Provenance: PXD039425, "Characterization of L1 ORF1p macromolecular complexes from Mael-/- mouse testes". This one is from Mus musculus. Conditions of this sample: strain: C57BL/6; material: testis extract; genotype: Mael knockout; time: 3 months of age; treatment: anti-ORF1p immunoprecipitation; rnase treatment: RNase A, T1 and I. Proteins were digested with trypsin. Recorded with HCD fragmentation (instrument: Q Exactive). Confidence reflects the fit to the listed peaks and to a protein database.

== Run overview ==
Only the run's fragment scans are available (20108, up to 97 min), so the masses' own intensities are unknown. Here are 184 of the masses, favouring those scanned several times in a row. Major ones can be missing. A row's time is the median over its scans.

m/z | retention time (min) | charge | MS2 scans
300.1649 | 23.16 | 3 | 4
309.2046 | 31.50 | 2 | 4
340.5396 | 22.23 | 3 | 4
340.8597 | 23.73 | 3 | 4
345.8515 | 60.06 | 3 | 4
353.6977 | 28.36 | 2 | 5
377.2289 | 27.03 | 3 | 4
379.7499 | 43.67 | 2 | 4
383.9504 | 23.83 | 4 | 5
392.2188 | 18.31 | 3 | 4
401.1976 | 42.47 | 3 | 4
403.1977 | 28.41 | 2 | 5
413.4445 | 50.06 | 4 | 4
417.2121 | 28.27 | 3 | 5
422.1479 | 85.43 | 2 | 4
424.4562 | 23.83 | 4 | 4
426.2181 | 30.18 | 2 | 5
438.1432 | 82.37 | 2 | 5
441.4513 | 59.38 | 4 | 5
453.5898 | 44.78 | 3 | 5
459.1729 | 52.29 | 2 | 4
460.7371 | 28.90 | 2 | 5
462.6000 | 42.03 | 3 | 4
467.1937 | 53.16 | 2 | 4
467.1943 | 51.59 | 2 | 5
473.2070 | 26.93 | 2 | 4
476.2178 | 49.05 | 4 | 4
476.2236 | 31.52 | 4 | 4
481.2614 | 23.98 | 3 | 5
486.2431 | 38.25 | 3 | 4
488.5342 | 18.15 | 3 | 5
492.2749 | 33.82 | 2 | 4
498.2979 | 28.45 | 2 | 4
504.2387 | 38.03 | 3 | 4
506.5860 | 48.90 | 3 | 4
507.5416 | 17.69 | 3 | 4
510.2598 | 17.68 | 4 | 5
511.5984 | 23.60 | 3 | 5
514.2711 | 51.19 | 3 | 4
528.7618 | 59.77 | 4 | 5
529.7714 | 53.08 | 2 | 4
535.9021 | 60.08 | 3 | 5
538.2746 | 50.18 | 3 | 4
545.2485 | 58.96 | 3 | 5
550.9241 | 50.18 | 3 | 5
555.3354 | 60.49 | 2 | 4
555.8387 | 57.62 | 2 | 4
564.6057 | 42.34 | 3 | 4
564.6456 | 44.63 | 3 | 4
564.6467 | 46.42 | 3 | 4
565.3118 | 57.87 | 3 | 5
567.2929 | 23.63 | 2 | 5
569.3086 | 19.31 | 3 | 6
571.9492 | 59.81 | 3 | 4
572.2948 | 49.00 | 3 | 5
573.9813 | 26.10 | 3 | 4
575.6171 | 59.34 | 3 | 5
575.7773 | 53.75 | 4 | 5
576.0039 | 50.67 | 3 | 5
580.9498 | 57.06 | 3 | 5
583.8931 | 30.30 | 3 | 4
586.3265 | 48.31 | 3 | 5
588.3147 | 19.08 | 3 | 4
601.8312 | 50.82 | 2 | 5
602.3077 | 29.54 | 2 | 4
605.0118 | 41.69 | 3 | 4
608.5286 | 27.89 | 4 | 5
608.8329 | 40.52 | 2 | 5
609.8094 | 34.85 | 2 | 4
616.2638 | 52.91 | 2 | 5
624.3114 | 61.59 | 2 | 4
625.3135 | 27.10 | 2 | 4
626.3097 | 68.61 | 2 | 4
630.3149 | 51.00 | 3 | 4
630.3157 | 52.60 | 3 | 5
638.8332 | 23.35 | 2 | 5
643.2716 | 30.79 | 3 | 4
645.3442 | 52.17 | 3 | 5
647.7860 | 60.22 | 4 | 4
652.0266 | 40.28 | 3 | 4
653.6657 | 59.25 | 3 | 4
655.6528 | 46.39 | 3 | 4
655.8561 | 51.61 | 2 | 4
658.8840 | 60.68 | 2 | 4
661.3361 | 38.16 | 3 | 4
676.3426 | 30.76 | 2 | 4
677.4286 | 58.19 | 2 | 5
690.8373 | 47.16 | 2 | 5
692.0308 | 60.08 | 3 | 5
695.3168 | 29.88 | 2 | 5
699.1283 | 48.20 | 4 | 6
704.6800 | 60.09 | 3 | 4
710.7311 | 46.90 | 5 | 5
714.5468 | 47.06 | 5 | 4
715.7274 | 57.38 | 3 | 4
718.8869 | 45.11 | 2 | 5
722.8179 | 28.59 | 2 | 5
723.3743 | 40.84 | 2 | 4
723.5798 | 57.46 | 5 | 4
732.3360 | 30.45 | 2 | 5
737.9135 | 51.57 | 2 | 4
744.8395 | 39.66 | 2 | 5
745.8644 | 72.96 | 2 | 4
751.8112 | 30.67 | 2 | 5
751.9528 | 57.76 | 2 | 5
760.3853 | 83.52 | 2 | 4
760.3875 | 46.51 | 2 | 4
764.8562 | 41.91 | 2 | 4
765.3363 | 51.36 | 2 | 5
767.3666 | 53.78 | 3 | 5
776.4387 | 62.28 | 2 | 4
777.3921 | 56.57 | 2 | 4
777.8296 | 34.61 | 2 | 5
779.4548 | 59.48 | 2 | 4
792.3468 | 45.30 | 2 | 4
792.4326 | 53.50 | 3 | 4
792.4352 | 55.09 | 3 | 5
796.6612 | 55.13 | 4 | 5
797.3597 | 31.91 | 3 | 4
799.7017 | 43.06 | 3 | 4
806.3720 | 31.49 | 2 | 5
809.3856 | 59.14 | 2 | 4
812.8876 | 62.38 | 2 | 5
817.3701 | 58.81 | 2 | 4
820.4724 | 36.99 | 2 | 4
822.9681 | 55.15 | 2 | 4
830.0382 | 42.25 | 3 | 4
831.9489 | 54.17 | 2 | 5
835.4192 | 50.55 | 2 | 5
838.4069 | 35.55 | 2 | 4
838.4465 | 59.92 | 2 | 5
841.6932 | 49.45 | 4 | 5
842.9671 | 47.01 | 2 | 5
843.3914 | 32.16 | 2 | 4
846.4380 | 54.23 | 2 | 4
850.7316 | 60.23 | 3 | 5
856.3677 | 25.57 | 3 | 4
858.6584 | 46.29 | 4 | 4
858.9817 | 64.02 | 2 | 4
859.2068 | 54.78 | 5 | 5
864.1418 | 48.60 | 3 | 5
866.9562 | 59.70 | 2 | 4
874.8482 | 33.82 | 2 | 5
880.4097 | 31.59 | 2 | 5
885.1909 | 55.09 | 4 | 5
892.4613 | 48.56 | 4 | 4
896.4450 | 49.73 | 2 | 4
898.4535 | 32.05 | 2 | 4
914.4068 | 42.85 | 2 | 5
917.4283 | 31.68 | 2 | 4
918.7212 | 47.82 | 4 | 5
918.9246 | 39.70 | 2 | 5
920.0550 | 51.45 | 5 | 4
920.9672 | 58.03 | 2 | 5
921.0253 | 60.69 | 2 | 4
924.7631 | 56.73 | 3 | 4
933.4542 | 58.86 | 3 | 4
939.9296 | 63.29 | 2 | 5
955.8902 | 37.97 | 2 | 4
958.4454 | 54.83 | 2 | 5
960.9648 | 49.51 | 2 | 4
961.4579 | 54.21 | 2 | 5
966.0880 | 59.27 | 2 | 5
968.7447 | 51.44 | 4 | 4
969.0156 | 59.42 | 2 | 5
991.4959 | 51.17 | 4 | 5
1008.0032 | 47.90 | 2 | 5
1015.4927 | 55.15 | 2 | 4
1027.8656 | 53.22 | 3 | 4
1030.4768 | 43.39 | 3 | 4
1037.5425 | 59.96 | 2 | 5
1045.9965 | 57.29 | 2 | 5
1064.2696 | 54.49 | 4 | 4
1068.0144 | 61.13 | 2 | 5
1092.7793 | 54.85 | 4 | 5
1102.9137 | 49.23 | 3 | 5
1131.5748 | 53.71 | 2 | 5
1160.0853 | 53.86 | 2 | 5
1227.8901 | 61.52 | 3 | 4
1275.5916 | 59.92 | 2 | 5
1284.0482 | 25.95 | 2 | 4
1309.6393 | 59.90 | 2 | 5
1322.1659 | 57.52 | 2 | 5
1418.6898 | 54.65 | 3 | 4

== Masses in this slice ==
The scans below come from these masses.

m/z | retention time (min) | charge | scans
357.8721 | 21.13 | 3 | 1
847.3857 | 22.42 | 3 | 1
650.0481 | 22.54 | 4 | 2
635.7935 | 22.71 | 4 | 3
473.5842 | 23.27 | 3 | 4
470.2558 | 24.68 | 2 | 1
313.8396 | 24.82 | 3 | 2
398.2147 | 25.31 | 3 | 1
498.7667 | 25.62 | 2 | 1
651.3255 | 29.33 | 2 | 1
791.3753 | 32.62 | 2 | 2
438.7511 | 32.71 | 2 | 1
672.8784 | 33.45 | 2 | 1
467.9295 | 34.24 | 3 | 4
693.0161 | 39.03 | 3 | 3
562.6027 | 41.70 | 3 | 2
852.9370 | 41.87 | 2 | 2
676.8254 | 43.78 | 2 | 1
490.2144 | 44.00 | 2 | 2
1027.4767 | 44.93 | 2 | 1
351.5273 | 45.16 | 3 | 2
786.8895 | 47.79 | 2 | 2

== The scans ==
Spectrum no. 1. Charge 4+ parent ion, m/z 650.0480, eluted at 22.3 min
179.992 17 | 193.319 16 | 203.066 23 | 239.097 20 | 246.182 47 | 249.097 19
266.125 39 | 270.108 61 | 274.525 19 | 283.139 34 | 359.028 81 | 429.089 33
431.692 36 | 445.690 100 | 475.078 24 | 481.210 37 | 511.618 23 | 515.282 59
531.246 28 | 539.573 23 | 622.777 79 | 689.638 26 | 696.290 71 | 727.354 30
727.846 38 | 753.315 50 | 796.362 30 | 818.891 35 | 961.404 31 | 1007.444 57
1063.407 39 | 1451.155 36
Possible sequences: {"HQEETAH[+57.0215]APGQPLHC[+57.0215]STGSPGDVK": "very low", "HQEE[+57.0215]TAHAPGQPLHC[+57.0215]STGSPGDVK": "very low", "HQE[+57.0215]ETAHAPGQPLHC[+57.0215]STGSPGDVK": "very low"}
Too few site-determining ions to place the modification firmly.
Matched peaks, taking the likeliest candidate:
246.182,y2 +VK
515.282,y5 +PGD
1007.444,y10
818.891,y16^2
266.125,b2 +HQ
696.290,b6
445.690,b7^2 +H[+57.0215]
961.404,b8 +A
481.210,b8^2
727.354,b13^2
249.097,b2-17
270.108,int. PGD
283.139,int. PGQ

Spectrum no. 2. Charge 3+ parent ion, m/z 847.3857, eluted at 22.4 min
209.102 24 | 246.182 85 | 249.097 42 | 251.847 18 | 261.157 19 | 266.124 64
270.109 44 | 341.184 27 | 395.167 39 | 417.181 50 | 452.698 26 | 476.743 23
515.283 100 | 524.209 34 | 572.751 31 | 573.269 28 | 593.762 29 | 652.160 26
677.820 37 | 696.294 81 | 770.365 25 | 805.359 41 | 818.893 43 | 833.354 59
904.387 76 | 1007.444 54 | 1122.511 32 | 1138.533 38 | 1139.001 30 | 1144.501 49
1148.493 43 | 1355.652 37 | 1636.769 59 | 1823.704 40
Possible sequences: {"HQEETAHAPGQPLHC[+57.0215]STGSPGDVK": "high"}
Matched peaks:
246.182,y2 +VK
515.283,y5 +PGD
1007.444,y10
1144.501,y11 +H
572.751,y11^2
677.820,y13^2 +PL
770.365,y15^2 +GQ
1636.769,y16 +P
818.893,y16^2
266.124,b2 +HQ
395.167,b3 +E
524.209,b4 +E
696.294,b6 +TA
833.354,b7 +H
417.181,b7^2
904.387,b8 +A
452.698,b8^2
593.762,b11^2 +PGQ
249.097,b2-17
1139.001,b22-18^2
805.359,a7
209.102,int. AH
270.109,int. PGD

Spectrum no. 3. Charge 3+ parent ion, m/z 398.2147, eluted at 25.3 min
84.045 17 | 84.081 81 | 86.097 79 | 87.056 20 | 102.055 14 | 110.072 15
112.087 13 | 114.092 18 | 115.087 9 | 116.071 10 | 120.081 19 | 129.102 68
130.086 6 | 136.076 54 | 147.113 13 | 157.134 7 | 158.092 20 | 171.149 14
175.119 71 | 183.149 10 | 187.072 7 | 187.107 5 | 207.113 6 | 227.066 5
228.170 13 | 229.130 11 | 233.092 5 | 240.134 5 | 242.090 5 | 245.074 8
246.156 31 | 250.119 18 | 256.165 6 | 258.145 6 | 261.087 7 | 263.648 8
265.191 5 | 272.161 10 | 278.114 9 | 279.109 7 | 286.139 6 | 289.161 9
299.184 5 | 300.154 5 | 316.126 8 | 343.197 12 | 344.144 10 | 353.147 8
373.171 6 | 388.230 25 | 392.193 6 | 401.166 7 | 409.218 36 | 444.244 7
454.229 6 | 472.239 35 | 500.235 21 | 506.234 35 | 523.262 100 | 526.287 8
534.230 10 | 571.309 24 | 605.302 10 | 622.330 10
Possible sequences: {"VKEDVVNYAR": "very high"}
Matched peaks:
175.119,y1 +R
246.156,y2 +A
409.218,y3 +Y
523.262,y4 +N
622.330,y5 +V
228.170,b2 +VK
472.239,b4 +ED
571.309,b5 +V
158.092,y1-17
229.130,y2-17
392.193,y3-17
506.234,y4-17
605.302,y5-17
454.229,b4-18
444.244,a4
227.066,int. ED-18
240.134,int. KE-18
245.074,int. ED
250.119,int. NY-28
258.145,int. KE
278.114,int. NY
344.144,int. EDV
373.171,int. KED
84.045,immonium E-18
84.081,immonium K-17
87.056,immonium N
102.055,immonium E
112.087,immonium R-17
136.076,immonium Y

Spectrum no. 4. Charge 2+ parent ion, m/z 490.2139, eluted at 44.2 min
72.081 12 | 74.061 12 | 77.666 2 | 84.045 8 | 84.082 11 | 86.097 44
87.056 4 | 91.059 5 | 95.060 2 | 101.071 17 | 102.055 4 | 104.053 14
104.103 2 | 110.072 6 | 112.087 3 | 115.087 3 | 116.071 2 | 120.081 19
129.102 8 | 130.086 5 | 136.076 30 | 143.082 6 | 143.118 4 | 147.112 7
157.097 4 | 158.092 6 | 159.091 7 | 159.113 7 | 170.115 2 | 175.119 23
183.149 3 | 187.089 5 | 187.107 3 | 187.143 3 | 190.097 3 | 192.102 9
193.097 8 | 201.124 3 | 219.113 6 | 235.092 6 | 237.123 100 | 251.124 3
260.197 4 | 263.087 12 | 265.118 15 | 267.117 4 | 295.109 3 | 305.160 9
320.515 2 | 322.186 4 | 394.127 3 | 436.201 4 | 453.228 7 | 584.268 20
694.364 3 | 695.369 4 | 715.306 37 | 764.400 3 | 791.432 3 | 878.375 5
Possible sequences: {"TYMMMFR": "very high"}
Matched peaks:
175.119,y1 +R
322.186,y2 +F
453.228,y3 +M
584.268,y4 +M
715.306,y5 +M
878.375,y6 +Y
265.118,b2 +TY
158.092,y1-17
305.160,y2-17
436.201,y3-17
74.061,a1
237.123,a2
235.092,int. MM-28
263.087,int. MM
267.117,int. YM-28
295.109,int. YM
394.127,int. MMM
104.053,immonium M
112.087,immonium R-17
120.081,immonium F
136.076,immonium Y

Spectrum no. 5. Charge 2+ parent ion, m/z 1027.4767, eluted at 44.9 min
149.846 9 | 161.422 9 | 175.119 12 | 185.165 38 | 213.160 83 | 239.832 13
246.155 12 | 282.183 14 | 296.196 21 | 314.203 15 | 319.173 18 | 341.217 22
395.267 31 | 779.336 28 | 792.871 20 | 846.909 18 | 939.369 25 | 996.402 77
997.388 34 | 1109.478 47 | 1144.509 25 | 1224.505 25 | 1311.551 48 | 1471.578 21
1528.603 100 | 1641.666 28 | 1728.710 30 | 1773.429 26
Possible sequences: {"VLLSLGC[+57.0215]SDLGC[+57.0215]ATC[+57.0215]QSGR": "very high"}
Matched peaks:
175.119,y1 +R
319.173,y3 +SG
779.336,y7
939.369,y8 +C[+57.0215]
996.402,y9 +G
1109.478,y10 +L
1224.505,y11 +D
1311.551,y12 +S
1471.578,y13 +C[+57.0215]
1528.603,y14 +G
1641.666,y15 +L
1728.710,y16 +S
213.160,b2 +VL
395.267,b4-18
185.165,a2

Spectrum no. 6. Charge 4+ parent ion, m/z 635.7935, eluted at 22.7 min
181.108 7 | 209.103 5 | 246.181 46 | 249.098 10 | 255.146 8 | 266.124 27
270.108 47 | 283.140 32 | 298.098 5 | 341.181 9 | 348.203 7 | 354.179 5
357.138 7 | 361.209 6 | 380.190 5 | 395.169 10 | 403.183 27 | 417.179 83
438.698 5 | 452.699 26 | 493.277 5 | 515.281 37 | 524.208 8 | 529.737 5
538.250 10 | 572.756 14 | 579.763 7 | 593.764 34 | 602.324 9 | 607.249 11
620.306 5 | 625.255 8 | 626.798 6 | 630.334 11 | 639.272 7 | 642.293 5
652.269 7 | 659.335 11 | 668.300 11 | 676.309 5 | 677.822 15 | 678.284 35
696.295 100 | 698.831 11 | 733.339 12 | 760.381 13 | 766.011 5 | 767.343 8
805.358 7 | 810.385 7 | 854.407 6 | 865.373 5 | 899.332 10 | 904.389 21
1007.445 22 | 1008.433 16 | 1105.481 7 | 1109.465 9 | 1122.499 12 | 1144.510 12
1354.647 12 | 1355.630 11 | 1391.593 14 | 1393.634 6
The same neutral mass as scan 2, in a different charge state and at about the same time. The peaks in common include scan 2's b8^2, b11^2, y2, y5, y10, y11, y11^2 and y13^2.
Possible sequences: {"HQEETAHAPGQPLHC[+57.0215]STGSPGDVK": "very high"}
Matched peaks:
246.181,y2 +VK
361.209,y3 +D
181.108,y3^2
515.281,y5 +PG
659.335,y7 +GS
760.381,y8 +T
1007.445,y10 +C[+57.0215]S
1144.510,y11 +H
572.756,y11^2
1354.647,y13 +PL
677.822,y13^2
854.407,y17^2
266.124,b2 +HQ
395.169,b3 +E
524.208,b4 +E
625.255,b5 +T
696.295,b6 +A
417.179,b7^2 +H
904.389,b8 +A
452.699,b8^2
529.737,b10^2 +PG
593.764,b11^2 +Q
642.293,b12^2 +P
698.831,b13^2 +L
733.339,y14-17^2
810.385,y16-17^2
249.098,b2-17
607.249,b5-18
678.284,b6-18
668.300,a6
209.103,int. AH
270.108,int. PGD
283.140,int. PGQ
298.098,int. HC[+57.0215]
348.203,int. PLH
354.179,int. APGQ
357.138,int. SPGD
380.190,int. PGQP
493.277,int. PGQPL
630.334,int. PGQPLH

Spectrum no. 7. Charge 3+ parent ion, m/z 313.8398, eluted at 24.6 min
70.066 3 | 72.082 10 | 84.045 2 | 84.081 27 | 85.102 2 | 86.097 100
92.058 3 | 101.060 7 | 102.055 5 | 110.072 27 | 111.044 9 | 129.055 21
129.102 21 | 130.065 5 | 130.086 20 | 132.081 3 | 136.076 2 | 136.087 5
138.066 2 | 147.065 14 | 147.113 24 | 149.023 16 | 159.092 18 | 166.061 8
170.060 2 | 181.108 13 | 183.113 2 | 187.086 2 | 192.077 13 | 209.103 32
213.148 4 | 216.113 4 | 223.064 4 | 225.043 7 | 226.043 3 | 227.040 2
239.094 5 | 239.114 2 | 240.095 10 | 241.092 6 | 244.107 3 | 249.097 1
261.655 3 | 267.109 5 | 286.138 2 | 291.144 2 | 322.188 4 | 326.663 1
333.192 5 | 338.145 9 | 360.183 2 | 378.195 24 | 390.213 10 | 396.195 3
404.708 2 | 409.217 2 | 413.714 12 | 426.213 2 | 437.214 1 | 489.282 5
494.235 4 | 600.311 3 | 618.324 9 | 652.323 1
Possible sequences: {"LAHEVGWK": "very high"}
Matched peaks:
147.113,y1 +K
333.192,y2 +W
390.213,y3 +G
489.282,y4 +V
618.324,y5 +E
378.195,y6^2 +H
413.714,y7^2 +A
322.188,b3 +LAH
129.102,y1-18
130.086,y1-17
600.311,y5-18
404.708,y7-18^2
181.108,int. AH-28
209.103,int. AH
216.113,int. GW-28
239.114,int. HE-28
244.107,int. GW
249.097,int. HE-18
267.109,int. HE
286.138,int. EVG
338.145,int. AHE
437.214,int. AHEV
72.082,immonium V
84.045,immonium E-18
84.081,immonium K-17
86.097,immonium L/I
102.055,immonium E
110.072,immonium H
159.092,immonium W

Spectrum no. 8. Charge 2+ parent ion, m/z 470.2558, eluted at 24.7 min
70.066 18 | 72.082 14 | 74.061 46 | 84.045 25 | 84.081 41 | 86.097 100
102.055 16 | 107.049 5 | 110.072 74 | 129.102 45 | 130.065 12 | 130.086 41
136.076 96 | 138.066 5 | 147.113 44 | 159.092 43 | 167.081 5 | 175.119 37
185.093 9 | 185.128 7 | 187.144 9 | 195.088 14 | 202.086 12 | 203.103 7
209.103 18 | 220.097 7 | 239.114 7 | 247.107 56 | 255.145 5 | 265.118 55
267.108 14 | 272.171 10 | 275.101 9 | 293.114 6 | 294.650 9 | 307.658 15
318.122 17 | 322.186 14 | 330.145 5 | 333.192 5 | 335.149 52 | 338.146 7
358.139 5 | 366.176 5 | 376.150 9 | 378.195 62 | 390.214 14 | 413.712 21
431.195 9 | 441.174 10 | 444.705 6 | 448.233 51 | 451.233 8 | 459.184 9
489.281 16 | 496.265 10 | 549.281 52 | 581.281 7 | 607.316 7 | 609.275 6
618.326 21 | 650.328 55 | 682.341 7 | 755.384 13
Same neutral mass as scan 7, at another charge and at about the same time. Shared peaks include that scan's b3, y1, y2, y3, y4, y5, y6^2 and y7^2.
Possible sequences: {"LAHEVGWK": "very high"}
Matched peaks:
147.113,y1 +K
333.192,y2 +W
390.214,y3 +G
489.281,y4 +V
618.326,y5 +E
755.384,y6 +H
378.195,y6^2
413.712,y7^2 +A
185.128,b2 +LA
322.186,b3 +H
451.233,b4 +E
607.316,b6 +VG
129.102,y1-18
130.086,y1-17
338.146,int. AHE
366.176,int. HEV
72.082,immonium V
84.045,immonium E-18
84.081,immonium K-17
86.097,immonium L/I
102.055,immonium E
110.072,immonium H
159.092,immonium W

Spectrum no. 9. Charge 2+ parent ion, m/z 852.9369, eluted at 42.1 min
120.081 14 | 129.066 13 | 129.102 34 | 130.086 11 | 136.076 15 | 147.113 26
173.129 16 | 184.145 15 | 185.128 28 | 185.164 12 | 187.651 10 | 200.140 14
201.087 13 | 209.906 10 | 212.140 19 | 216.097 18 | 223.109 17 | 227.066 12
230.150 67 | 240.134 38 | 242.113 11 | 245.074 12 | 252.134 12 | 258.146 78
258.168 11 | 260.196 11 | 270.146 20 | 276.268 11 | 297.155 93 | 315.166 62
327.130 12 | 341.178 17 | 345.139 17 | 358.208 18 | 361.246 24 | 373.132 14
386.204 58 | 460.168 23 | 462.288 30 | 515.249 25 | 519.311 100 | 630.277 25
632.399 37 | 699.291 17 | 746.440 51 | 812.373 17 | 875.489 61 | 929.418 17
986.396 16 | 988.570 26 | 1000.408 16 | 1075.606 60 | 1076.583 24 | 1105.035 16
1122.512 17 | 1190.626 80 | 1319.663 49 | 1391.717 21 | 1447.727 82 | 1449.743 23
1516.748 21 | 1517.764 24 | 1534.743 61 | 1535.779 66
Possible sequences: {"[+57.0215]-ISGAEDSIENIGTTIK": "high"}
Matched peaks:
147.113,y1 +K
260.196,y2 +I
361.246,y3 +T
462.288,y4 +T
519.311,y5 +G
632.399,y6 +I
746.440,y7 +N
875.489,y8 +E
988.570,y9 +I
1075.606,y10 +S
1190.626,y11 +D
1319.663,y12 +E
1447.727,y14 +GA
1534.743,y15 +S
258.146,b2 +[+57.0215]-IS
315.166,b3 +G
386.204,b4 +A
515.249,b5 +E
630.277,b6 +D
129.102,y1-18
130.086,y1-17
1516.748,y15-18
240.134,b2-18
297.155,b3-18
699.291,b7-18
812.373,b8-18
230.150,a2
358.208,a4
129.066,int. GA
201.087,int. AE
216.097,int. SGA
227.066,int. ED-18
245.074,int. ED
345.139,int. SGAE
1517.764,y15-18 isotope

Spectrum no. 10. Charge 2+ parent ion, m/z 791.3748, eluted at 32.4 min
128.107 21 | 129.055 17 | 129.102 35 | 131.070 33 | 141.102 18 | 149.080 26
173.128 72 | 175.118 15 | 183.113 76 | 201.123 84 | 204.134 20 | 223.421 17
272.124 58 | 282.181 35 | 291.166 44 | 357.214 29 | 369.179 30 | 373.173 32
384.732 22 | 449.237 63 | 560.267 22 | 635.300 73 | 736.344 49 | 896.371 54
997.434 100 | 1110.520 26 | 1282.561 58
Possible sequences: none found

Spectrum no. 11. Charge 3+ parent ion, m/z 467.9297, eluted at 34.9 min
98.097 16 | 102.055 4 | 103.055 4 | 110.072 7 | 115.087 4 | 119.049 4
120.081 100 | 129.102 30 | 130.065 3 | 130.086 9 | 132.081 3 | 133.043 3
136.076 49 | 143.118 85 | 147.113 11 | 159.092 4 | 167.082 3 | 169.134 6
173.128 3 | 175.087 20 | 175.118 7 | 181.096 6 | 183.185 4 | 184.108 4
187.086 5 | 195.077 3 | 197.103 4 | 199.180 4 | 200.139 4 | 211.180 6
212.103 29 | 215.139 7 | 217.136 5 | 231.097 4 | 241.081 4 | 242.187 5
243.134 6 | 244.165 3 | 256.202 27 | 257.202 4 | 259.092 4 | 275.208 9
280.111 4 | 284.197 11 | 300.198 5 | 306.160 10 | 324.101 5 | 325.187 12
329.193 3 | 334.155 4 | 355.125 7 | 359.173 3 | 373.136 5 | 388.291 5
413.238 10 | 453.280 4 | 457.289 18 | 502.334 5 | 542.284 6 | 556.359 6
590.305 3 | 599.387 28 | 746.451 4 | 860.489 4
Possible sequences: {"[+57.0215]-IIEENFPNIKK": "low", "[+57.0215]-IIEENFPNLKK": "very low"}
The I/L forms fit the peaks equally well.
Matched peaks, taking the likeliest candidate:
147.113,y1 +K
275.208,y2 +K
388.291,y3 +I
502.334,y4 +N
599.387,y5 +P
300.198,y5^2
746.451,y6 +F
860.489,y7 +N
284.197,b2 +[+57.0215]-II
413.238,b3 +E
542.284,b4 +E
129.102,y1-18
130.086,y1-17
143.118,a1
256.202,a2
184.108,int. PN-28
212.103,int. PN
215.139,int. IE-28
231.097,int. EE-28
241.081,int. EE-18
242.187,int. IK
243.134,int. IE
259.092,int. EE
325.187,int. PNI
355.125,int. EEN-18
359.173,int. NFP
373.136,int. EEN
453.280,int. PNIK
102.055,immonium E
120.081,immonium F

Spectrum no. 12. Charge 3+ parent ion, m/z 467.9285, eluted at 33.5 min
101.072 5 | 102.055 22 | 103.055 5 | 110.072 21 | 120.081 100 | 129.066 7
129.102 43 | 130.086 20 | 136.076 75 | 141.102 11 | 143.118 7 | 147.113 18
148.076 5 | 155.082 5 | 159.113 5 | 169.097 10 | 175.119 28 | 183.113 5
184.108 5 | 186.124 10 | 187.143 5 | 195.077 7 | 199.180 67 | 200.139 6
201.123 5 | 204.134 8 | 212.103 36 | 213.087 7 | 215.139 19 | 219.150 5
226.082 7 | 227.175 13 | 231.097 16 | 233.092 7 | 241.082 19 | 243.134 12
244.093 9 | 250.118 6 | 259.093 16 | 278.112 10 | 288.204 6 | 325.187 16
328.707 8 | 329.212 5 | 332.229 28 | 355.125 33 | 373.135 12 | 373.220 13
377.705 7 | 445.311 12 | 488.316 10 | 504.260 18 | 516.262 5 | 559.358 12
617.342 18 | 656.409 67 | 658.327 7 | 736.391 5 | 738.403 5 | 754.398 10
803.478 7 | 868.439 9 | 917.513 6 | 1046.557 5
Possible sequences: {"IIEENFPNIK[+57.0215]K": "low", "IIEENFPNLK[+57.0215]K": "very low"}
The I/L forms fit the peaks equally well.
Matched peaks, taking the likeliest candidate:
147.113,y1 +K
332.229,y2 +K[+57.0215]
445.311,y3 +I
559.358,y4 +N
656.409,y5 +P
328.707,y5^2
803.478,y6 +F
917.513,y7 +N
1046.557,y8 +E
227.175,b2 +II
129.102,y1-18
130.086,y1-17
199.180,a2
325.187,int. PNI
355.125,int. EEN-18
373.135,int. EEN
102.055,immonium E
120.081,immonium F

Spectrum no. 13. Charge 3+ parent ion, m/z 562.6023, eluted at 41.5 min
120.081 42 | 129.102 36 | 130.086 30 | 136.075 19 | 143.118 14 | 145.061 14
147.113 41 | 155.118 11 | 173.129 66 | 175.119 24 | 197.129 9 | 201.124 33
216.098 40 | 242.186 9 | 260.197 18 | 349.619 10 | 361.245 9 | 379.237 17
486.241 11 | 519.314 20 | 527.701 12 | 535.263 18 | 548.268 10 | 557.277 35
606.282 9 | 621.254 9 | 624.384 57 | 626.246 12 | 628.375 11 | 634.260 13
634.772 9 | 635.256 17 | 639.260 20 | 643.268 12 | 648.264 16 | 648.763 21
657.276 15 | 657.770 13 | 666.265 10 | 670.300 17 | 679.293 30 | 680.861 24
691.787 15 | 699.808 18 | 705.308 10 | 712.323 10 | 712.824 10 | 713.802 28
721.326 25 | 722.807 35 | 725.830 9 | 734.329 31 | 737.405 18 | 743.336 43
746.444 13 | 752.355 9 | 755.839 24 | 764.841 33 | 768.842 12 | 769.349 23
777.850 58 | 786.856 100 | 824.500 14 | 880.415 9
Possible sequences: {"ISGAEDSIENIGTTIK plus a calcium ion in place of two protons (+37.947 Da), site not determined": "low"}
Matched peaks:
147.113,y1 +K
260.197,y2 +I
361.245,y3 +T
519.314,y5 +GT
746.444,y7 +NI
743.336,y14^2
786.856,y15^2 +S
201.124,b2 +IS
129.102,y1-18
130.086,y1-17
242.186,y2-18
606.282,y11-17^2
670.300,y12-18^2
734.329,y14-18^2
777.850,y15-18^2
173.129,a2
216.098,int. SGA

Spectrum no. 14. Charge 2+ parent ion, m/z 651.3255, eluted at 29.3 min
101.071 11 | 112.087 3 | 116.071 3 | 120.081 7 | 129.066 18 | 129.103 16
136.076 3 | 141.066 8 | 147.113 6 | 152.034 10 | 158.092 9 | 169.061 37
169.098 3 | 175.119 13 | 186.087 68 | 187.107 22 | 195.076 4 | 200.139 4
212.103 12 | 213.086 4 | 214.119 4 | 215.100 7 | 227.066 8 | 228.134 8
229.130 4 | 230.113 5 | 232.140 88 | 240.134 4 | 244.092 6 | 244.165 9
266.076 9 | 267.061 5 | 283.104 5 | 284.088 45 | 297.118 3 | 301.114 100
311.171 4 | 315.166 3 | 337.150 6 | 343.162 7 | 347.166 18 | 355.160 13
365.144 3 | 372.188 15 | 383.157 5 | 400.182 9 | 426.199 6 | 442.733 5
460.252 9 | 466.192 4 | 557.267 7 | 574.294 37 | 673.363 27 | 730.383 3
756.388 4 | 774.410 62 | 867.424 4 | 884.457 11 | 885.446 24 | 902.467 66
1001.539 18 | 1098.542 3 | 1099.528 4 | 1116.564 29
Possible sequences: {"GQDVQTVNIDGR": "very high"}
Matched peaks:
175.119,y1 +R
232.140,y2 +G
347.166,y3 +D
460.252,y4 +I
574.294,y5 +N
673.363,y6 +V
774.410,y7 +T
902.467,y8 +Q
1001.539,y9 +V
1116.564,y10 +D
186.087,b2 +GQ
301.114,b3 +D
400.182,b4 +V
557.267,y5-17
884.457,y8-18
885.446,y8-17
442.733,y8-18^2
1099.528,y10-17
169.061,b2-17
283.104,b3-18
284.088,b3-17
383.157,b4-17
158.092,a2
372.188,a4
200.139,int. VQ-28
212.103,int. QT-18
214.119,int. VN
228.134,int. VQ
230.113,int. QT
244.092,int. QD
315.166,int. TVN
343.162,int. QDV
101.071,immonium Q
112.087,immonium R-17

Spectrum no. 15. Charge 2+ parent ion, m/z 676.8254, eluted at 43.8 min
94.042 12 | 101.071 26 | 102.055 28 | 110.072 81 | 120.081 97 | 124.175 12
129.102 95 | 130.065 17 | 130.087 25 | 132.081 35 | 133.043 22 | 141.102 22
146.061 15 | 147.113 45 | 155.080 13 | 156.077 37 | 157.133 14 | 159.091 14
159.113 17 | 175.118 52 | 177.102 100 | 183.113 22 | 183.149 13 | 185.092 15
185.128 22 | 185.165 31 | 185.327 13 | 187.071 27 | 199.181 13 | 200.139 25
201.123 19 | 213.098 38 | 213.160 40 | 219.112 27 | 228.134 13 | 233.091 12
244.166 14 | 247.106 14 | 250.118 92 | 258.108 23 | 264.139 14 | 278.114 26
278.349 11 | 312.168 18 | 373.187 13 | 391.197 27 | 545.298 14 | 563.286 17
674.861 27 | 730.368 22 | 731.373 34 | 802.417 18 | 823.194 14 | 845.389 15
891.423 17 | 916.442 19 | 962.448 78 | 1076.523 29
Possible sequences: {"NYIC[+57.0215]AWELQR": "very high"}
Matched peaks:
175.118,y1 +R
545.298,y4 +ELQ
731.373,y5 +W
802.417,y6 +A
962.448,y7 +C[+57.0215]
278.114,b2 +NY
391.197,b3 +I
373.187,b3-18
250.118,a2
101.071,immonium Q
102.055,immonium E
133.043,immonium C(cam)
159.091,immonium W

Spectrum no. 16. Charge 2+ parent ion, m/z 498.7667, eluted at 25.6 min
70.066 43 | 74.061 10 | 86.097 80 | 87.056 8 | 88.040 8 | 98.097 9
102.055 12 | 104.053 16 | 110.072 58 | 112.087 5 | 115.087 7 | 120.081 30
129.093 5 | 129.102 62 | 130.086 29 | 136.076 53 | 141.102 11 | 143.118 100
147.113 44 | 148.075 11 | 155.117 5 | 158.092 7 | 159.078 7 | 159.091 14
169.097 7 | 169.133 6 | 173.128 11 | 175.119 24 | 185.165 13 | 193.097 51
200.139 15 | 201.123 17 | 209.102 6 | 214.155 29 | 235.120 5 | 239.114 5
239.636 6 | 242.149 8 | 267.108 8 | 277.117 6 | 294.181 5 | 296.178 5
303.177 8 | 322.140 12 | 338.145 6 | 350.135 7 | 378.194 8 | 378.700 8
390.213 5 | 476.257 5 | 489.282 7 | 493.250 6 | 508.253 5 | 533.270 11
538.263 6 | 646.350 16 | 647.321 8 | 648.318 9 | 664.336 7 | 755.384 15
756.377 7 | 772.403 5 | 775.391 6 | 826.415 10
Compared with scan 7, this peptide measures about 57.02 Da heavier. Recurring here: scan 7's y1, y3, y4 and y6^2.
Possible sequences: {"[+57.0215]-LAHEVGWK": "moderate"}
Matched peaks:
147.113,y1 +K
390.213,y3 +GW
489.282,y4 +V
755.384,y6 +HE
378.194,y6^2
826.415,y7 +A
242.149,b2 +[+57.0215]-LA
508.253,b4 +HE
664.336,b6 +VG
129.102,y1-18
130.086,y1-17
143.118,a1
214.155,a2
209.102,int. AH
239.114,int. HE-28
267.108,int. HE
338.145,int. AHE
86.097,immonium L/I
102.055,immonium E
110.072,immonium H
159.091,immonium W

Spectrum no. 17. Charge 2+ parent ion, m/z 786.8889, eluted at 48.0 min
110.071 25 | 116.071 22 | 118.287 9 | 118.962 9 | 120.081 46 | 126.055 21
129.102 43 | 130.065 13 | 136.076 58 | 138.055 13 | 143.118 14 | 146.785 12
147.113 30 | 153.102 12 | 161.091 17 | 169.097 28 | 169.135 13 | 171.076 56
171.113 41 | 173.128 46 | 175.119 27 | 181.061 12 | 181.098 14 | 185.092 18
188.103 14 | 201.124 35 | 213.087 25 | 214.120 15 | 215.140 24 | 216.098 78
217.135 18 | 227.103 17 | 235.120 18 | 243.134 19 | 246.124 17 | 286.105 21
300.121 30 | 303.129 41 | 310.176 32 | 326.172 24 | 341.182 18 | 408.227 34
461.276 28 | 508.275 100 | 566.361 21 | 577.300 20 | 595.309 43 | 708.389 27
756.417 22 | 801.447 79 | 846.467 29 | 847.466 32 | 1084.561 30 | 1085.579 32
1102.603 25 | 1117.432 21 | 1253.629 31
Possible sequences: {"SQSWYNVLSPTYK": "very high"}
Matched peaks:
147.113,y1 +K
310.176,y2 +Y
508.275,y4 +PT
595.309,y5 +S
708.389,y6 +L
1084.561,y9 +YNV
216.098,b2 +SQ
303.129,b3 +S
129.102,y1-18
577.300,y5-18
1253.629,y10-17
286.105,b3-17
188.103,a2
136.076,immonium Y

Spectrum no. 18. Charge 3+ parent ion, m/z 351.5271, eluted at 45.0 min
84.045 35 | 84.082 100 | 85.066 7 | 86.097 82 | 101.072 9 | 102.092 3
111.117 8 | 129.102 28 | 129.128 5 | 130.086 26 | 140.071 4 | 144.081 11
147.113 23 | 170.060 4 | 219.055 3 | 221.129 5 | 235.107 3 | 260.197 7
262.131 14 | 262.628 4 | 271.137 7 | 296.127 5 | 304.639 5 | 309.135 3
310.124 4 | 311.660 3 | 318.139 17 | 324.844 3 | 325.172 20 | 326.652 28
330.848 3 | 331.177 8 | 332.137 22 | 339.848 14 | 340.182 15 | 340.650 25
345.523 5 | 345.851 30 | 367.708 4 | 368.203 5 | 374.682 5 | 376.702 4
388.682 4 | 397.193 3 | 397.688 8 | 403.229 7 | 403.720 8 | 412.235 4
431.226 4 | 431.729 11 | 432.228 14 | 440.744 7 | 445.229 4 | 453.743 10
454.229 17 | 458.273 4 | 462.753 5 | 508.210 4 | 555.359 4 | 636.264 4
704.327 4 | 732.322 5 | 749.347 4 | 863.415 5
Possible sequences: {"QTALVELLK plus a calcium ion in place of two protons (+37.947 Da), site not determined": "high"}
Matched peaks:
147.113,y1 +K
260.197,y2 +L
412.235,y7^2
462.753,y8^2 +T
129.102,y1-18
130.086,y1-17
262.131,y4-17^2
311.660,y5-17^2
367.708,y6-18^2
368.203,y6-17^2
403.229,y7-18^2
403.720,y7-17^2
101.072,a1
345.523,precursor-18^3
345.851,precursor-17^3
84.045,immonium Q-17
84.082,immonium K-17
86.097,immonium L/I

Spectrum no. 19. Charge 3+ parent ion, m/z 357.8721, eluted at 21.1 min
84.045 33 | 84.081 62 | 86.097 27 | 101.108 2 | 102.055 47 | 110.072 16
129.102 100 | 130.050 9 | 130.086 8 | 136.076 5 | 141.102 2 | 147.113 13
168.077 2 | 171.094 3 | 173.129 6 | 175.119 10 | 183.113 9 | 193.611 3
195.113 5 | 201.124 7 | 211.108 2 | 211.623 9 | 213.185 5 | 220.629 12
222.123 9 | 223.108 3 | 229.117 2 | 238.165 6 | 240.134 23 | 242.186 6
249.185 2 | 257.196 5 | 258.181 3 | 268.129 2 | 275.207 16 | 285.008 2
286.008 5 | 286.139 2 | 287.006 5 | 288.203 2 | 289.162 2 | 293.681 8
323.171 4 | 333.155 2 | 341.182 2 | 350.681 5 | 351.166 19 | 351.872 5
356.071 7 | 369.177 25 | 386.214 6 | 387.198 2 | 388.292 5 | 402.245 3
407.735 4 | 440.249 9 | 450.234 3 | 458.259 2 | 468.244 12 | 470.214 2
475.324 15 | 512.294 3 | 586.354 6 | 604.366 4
Possible sequences: {"[-17.0265]-QKEVESLKK": "very high"}
Matched peaks:
147.113,y1 +K
275.207,y2 +K
388.292,y3 +L
475.324,y4 +S
238.165,y4^2
604.366,y5 +E
240.134,b2 +[-17.0265]-QK
369.177,b3 +E
468.244,b4 +V
129.102,y1-18
130.086,y1-17
257.196,y2-18
258.181,y2-17
586.354,y5-18
293.681,y5-18^2
407.735,y7-18^2
222.123,b2-18
223.108,b2-17
351.166,b3-18
450.234,b4-18
84.045,a1
341.182,a3
440.249,a4
351.872,precursor-18^3
458.259,int. ESLK
84.081,immonium K-17
86.097,immonium L/I
101.108,immonium K
102.055,immonium E

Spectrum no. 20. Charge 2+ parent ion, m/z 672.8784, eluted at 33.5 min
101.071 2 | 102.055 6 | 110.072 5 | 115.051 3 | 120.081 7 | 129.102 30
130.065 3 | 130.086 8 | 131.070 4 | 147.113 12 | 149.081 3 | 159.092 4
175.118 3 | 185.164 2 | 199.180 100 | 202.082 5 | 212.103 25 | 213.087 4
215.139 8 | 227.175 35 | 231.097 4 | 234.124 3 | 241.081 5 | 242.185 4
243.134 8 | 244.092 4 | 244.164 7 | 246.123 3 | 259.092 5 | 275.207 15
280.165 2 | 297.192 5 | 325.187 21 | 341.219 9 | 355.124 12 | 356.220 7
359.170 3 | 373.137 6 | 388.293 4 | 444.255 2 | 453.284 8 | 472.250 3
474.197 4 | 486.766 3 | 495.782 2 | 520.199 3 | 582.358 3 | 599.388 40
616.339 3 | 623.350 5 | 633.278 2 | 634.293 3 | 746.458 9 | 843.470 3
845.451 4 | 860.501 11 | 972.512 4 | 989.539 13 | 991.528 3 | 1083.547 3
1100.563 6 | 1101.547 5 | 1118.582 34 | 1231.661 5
Possible sequences: {"IIEENFPNIKK": "low", "IIEENFPNLKK": "low"}
The I/L forms fit the peaks equally well.
Matched peaks, taking the likeliest candidate:
147.113,y1 +K
275.207,y2 +K
388.293,y3 +I
599.388,y5 +PN
746.458,y6 +F
860.501,y7 +N
989.539,y8 +E
1118.582,y9 +E
1231.661,y10 +I
616.339,y10^2
227.175,b2 +II
356.220,b3 +E
129.102,y1-18
130.086,y1-17
582.358,y5-17
843.470,y7-17
972.512,y8-17
486.766,y8-17^2
1100.563,y9-18
1101.547,y9-17
199.180,a2
212.103,int. PN
215.139,int. IE-28
231.097,int. EE-28
241.081,int. EE-18
242.185,int. IK
243.134,int. IE
244.092,int. EN
259.092,int. EE
325.187,int. PNI
355.124,int. EEN-18
359.170,int. NFP
373.137,int. EEN
453.284,int. PNIK
102.055,immonium E
120.081,immonium F

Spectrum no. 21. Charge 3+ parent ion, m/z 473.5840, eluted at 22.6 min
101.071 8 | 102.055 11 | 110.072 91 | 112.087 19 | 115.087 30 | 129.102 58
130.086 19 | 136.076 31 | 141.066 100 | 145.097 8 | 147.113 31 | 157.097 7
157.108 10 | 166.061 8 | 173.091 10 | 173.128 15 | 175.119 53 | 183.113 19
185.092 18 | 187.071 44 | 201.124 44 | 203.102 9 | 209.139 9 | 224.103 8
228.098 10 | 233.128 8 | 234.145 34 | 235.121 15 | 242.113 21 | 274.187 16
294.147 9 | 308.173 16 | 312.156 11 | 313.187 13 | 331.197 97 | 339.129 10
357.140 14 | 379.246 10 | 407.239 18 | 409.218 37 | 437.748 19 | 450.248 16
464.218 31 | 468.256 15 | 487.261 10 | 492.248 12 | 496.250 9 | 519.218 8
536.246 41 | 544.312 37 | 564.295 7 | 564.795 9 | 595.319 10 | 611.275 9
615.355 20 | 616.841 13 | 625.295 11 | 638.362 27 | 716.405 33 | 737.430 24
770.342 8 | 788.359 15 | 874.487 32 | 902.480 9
Possible sequences: no reliable match

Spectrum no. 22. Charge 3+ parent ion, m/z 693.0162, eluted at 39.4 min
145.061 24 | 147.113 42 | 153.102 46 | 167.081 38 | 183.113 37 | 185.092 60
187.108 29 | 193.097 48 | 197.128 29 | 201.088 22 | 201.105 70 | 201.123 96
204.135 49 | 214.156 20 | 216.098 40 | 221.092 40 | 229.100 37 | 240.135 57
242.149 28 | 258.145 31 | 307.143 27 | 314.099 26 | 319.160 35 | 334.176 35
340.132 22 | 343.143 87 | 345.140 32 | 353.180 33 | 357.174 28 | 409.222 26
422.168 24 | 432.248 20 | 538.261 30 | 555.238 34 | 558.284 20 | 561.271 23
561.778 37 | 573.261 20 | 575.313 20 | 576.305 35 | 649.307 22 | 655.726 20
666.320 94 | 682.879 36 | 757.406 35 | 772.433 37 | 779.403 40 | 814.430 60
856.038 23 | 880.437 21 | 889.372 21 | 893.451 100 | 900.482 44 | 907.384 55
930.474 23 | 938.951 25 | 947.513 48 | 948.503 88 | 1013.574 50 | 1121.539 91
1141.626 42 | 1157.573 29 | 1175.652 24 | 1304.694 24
Possible sequences: {"ISGAEDSIENIGTTIKEN[+0.9840]GK": "high"}
Matched peaks:
147.113,y1 +K
204.135,y2 +G
319.160,y3 +N[+0.9840]
576.305,y5 +KE
948.503,y9
938.951,y18^2
201.123,b2 +IS
258.145,b3 +G
573.261,b6 +AED
187.108,y2-17
558.284,y5-18
772.433,y7-18
930.474,y9-18
183.113,b2-18
240.135,b3-18
555.238,b6-18
216.098,int. SGA
345.140,int. SGAE

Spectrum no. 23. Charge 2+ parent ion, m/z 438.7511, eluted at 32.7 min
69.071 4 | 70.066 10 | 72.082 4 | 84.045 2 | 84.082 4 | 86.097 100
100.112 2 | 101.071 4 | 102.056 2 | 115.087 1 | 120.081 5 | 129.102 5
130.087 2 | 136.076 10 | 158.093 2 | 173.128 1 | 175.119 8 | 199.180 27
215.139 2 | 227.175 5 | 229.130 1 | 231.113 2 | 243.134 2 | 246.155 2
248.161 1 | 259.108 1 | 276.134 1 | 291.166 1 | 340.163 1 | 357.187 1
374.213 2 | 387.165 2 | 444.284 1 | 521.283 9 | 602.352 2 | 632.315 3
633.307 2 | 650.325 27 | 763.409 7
Possible sequences: {"IIEFQAR": "very high"}
Matched peaks:
175.119,y1 +R
246.155,y2 +A
374.213,y3 +Q
521.283,y4 +F
650.325,y5 +E
763.409,y6 +I
227.175,b2 +II
158.093,y1-17
229.130,y2-17
357.187,y3-17
632.315,y5-18
199.180,a2
215.139,int. IE-28
243.134,int. IE
276.134,int. FQ
84.045,immonium E-18
86.097,immonium L/I
101.071,immonium Q
102.056,immonium E
120.081,immonium F

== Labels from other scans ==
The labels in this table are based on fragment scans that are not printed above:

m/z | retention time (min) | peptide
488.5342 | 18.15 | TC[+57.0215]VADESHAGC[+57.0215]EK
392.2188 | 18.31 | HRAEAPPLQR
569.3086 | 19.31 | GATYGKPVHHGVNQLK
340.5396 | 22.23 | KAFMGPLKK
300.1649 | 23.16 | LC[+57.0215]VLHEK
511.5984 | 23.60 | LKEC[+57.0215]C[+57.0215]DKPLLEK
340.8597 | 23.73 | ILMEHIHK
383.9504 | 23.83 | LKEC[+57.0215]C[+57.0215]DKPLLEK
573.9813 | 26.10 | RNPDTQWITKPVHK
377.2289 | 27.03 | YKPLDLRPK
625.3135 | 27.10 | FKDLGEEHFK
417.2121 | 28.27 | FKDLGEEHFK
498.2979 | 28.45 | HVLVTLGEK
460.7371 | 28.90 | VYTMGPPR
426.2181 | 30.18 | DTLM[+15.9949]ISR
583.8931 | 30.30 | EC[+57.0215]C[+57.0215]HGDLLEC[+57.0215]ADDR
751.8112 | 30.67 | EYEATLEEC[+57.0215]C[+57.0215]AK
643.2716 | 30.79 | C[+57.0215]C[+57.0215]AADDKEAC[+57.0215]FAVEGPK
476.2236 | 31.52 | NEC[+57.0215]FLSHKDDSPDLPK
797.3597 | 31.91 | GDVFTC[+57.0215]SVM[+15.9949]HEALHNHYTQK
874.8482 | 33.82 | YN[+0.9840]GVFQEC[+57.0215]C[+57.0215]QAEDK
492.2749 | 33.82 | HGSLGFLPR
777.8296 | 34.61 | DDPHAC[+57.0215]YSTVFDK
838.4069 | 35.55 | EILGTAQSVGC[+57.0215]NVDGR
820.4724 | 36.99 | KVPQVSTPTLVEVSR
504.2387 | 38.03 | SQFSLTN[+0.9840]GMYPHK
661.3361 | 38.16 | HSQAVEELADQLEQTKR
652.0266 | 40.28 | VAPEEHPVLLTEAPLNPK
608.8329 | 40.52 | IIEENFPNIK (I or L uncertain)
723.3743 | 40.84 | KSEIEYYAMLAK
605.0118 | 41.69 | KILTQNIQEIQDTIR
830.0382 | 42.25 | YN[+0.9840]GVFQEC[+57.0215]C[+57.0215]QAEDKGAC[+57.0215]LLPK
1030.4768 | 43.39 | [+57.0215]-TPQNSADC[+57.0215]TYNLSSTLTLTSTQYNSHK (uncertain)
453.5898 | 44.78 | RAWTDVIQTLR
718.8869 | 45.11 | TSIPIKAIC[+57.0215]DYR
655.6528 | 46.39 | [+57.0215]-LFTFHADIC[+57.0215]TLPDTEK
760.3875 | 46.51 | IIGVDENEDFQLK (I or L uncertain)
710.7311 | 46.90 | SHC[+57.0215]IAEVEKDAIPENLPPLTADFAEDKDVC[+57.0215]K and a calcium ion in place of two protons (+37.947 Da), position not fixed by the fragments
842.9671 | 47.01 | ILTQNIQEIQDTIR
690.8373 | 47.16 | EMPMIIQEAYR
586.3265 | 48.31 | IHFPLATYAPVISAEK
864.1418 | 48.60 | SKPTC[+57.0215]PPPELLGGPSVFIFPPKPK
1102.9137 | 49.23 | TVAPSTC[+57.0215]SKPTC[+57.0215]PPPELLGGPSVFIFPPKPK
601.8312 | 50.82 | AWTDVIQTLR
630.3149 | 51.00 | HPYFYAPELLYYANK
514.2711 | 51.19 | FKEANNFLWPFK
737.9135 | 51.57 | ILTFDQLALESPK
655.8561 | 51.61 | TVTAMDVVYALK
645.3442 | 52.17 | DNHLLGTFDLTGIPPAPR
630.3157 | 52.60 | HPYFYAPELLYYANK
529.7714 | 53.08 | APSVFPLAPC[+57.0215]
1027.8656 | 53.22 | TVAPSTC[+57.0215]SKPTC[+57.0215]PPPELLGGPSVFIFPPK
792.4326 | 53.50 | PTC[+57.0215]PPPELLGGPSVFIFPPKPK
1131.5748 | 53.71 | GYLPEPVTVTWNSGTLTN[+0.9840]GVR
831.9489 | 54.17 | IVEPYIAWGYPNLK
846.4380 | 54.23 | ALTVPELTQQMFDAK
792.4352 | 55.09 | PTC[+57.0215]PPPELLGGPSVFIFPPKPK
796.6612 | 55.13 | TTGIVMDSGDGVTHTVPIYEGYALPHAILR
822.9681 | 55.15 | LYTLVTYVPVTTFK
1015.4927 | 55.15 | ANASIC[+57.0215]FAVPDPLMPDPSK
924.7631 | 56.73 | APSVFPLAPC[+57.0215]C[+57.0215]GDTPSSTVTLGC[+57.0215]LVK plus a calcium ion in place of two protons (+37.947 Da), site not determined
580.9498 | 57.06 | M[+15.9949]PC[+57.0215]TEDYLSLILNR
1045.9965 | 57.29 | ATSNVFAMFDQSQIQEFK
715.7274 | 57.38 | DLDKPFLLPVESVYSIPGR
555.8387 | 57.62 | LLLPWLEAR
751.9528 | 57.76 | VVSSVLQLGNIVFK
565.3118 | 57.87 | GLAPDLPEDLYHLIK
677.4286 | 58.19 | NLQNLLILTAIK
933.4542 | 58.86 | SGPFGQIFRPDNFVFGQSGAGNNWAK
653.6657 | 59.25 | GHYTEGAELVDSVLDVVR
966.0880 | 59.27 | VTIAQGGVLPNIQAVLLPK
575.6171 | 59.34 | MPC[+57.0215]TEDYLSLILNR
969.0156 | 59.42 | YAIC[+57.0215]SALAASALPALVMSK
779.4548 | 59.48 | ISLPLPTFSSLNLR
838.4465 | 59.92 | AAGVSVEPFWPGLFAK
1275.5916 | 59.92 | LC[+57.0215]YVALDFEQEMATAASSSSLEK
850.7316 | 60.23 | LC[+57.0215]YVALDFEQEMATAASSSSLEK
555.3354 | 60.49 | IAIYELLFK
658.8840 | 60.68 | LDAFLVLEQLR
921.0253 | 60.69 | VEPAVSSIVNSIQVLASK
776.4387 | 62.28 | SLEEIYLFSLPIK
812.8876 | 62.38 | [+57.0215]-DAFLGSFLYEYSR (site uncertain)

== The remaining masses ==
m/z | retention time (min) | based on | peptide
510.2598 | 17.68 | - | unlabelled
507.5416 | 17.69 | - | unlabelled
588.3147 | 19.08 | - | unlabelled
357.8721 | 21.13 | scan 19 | [-17.0265]-QKEVESLKK
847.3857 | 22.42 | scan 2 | HQEETAHAPGQPLHC[+57.0215]STGSPGDVK
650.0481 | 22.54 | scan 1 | HQEETAH[+57.0215]APGQPLHC[+57.0215]STGSPGDVK (only a guess)
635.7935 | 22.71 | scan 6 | HQEETAHAPGQPLHC[+57.0215]STGSPGDVK
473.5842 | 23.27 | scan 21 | unlabelled
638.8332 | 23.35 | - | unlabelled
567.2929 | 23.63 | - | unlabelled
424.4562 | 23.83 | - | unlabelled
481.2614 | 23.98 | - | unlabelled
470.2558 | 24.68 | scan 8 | LAHEVGWK
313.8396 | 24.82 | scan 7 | LAHEVGWK
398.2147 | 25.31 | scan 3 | VKEDVVNYAR
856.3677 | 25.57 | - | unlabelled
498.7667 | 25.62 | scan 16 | [+57.0215]-LAHEVGWK (uncertain)
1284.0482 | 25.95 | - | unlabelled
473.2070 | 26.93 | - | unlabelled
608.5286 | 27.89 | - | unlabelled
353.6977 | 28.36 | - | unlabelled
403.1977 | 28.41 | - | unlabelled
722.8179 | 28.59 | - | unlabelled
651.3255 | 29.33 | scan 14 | GQDVQTVNIDGR
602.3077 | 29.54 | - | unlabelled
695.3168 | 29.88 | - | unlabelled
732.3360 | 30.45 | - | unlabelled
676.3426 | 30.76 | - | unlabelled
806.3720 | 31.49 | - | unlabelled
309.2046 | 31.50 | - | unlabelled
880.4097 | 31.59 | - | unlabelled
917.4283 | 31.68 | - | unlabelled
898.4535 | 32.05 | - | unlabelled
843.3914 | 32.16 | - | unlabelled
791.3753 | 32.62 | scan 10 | unlabelled
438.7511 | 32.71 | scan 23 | IIEFQAR
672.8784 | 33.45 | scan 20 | IIEENFPNIKK (I or L uncertain)
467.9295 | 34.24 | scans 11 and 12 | IIEENFPNIK[+57.0215]K (uncertain)
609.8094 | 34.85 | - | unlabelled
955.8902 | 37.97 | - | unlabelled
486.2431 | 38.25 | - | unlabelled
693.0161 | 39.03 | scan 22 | ISGAEDSIENIGTTIKEN[+0.9840]GK
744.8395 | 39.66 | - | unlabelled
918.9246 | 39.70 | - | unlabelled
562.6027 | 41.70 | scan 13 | ISGAEDSIENIGTTIK, carrying a calcium ion in place of two protons (+37.947 Da) at an undetermined site (only a guess)
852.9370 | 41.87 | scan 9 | [+57.0215]-ISGAEDSIENIGTTIK
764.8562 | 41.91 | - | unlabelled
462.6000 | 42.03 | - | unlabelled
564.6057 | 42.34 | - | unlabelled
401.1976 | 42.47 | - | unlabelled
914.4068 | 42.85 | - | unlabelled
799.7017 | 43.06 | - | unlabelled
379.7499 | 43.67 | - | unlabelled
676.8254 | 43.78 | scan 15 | NYIC[+57.0215]AWELQR
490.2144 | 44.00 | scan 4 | TYMMMFR
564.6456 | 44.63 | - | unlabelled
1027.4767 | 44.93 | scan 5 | VLLSLGC[+57.0215]SDLGC[+57.0215]ATC[+57.0215]QSGR
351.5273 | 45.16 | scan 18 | QTALVELLK, carrying a calcium ion in place of two protons (+37.947 Da) at an undetermined site
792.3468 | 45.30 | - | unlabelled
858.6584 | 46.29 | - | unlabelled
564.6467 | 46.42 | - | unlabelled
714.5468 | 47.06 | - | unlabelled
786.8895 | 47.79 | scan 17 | SQSWYNVLSPTYK
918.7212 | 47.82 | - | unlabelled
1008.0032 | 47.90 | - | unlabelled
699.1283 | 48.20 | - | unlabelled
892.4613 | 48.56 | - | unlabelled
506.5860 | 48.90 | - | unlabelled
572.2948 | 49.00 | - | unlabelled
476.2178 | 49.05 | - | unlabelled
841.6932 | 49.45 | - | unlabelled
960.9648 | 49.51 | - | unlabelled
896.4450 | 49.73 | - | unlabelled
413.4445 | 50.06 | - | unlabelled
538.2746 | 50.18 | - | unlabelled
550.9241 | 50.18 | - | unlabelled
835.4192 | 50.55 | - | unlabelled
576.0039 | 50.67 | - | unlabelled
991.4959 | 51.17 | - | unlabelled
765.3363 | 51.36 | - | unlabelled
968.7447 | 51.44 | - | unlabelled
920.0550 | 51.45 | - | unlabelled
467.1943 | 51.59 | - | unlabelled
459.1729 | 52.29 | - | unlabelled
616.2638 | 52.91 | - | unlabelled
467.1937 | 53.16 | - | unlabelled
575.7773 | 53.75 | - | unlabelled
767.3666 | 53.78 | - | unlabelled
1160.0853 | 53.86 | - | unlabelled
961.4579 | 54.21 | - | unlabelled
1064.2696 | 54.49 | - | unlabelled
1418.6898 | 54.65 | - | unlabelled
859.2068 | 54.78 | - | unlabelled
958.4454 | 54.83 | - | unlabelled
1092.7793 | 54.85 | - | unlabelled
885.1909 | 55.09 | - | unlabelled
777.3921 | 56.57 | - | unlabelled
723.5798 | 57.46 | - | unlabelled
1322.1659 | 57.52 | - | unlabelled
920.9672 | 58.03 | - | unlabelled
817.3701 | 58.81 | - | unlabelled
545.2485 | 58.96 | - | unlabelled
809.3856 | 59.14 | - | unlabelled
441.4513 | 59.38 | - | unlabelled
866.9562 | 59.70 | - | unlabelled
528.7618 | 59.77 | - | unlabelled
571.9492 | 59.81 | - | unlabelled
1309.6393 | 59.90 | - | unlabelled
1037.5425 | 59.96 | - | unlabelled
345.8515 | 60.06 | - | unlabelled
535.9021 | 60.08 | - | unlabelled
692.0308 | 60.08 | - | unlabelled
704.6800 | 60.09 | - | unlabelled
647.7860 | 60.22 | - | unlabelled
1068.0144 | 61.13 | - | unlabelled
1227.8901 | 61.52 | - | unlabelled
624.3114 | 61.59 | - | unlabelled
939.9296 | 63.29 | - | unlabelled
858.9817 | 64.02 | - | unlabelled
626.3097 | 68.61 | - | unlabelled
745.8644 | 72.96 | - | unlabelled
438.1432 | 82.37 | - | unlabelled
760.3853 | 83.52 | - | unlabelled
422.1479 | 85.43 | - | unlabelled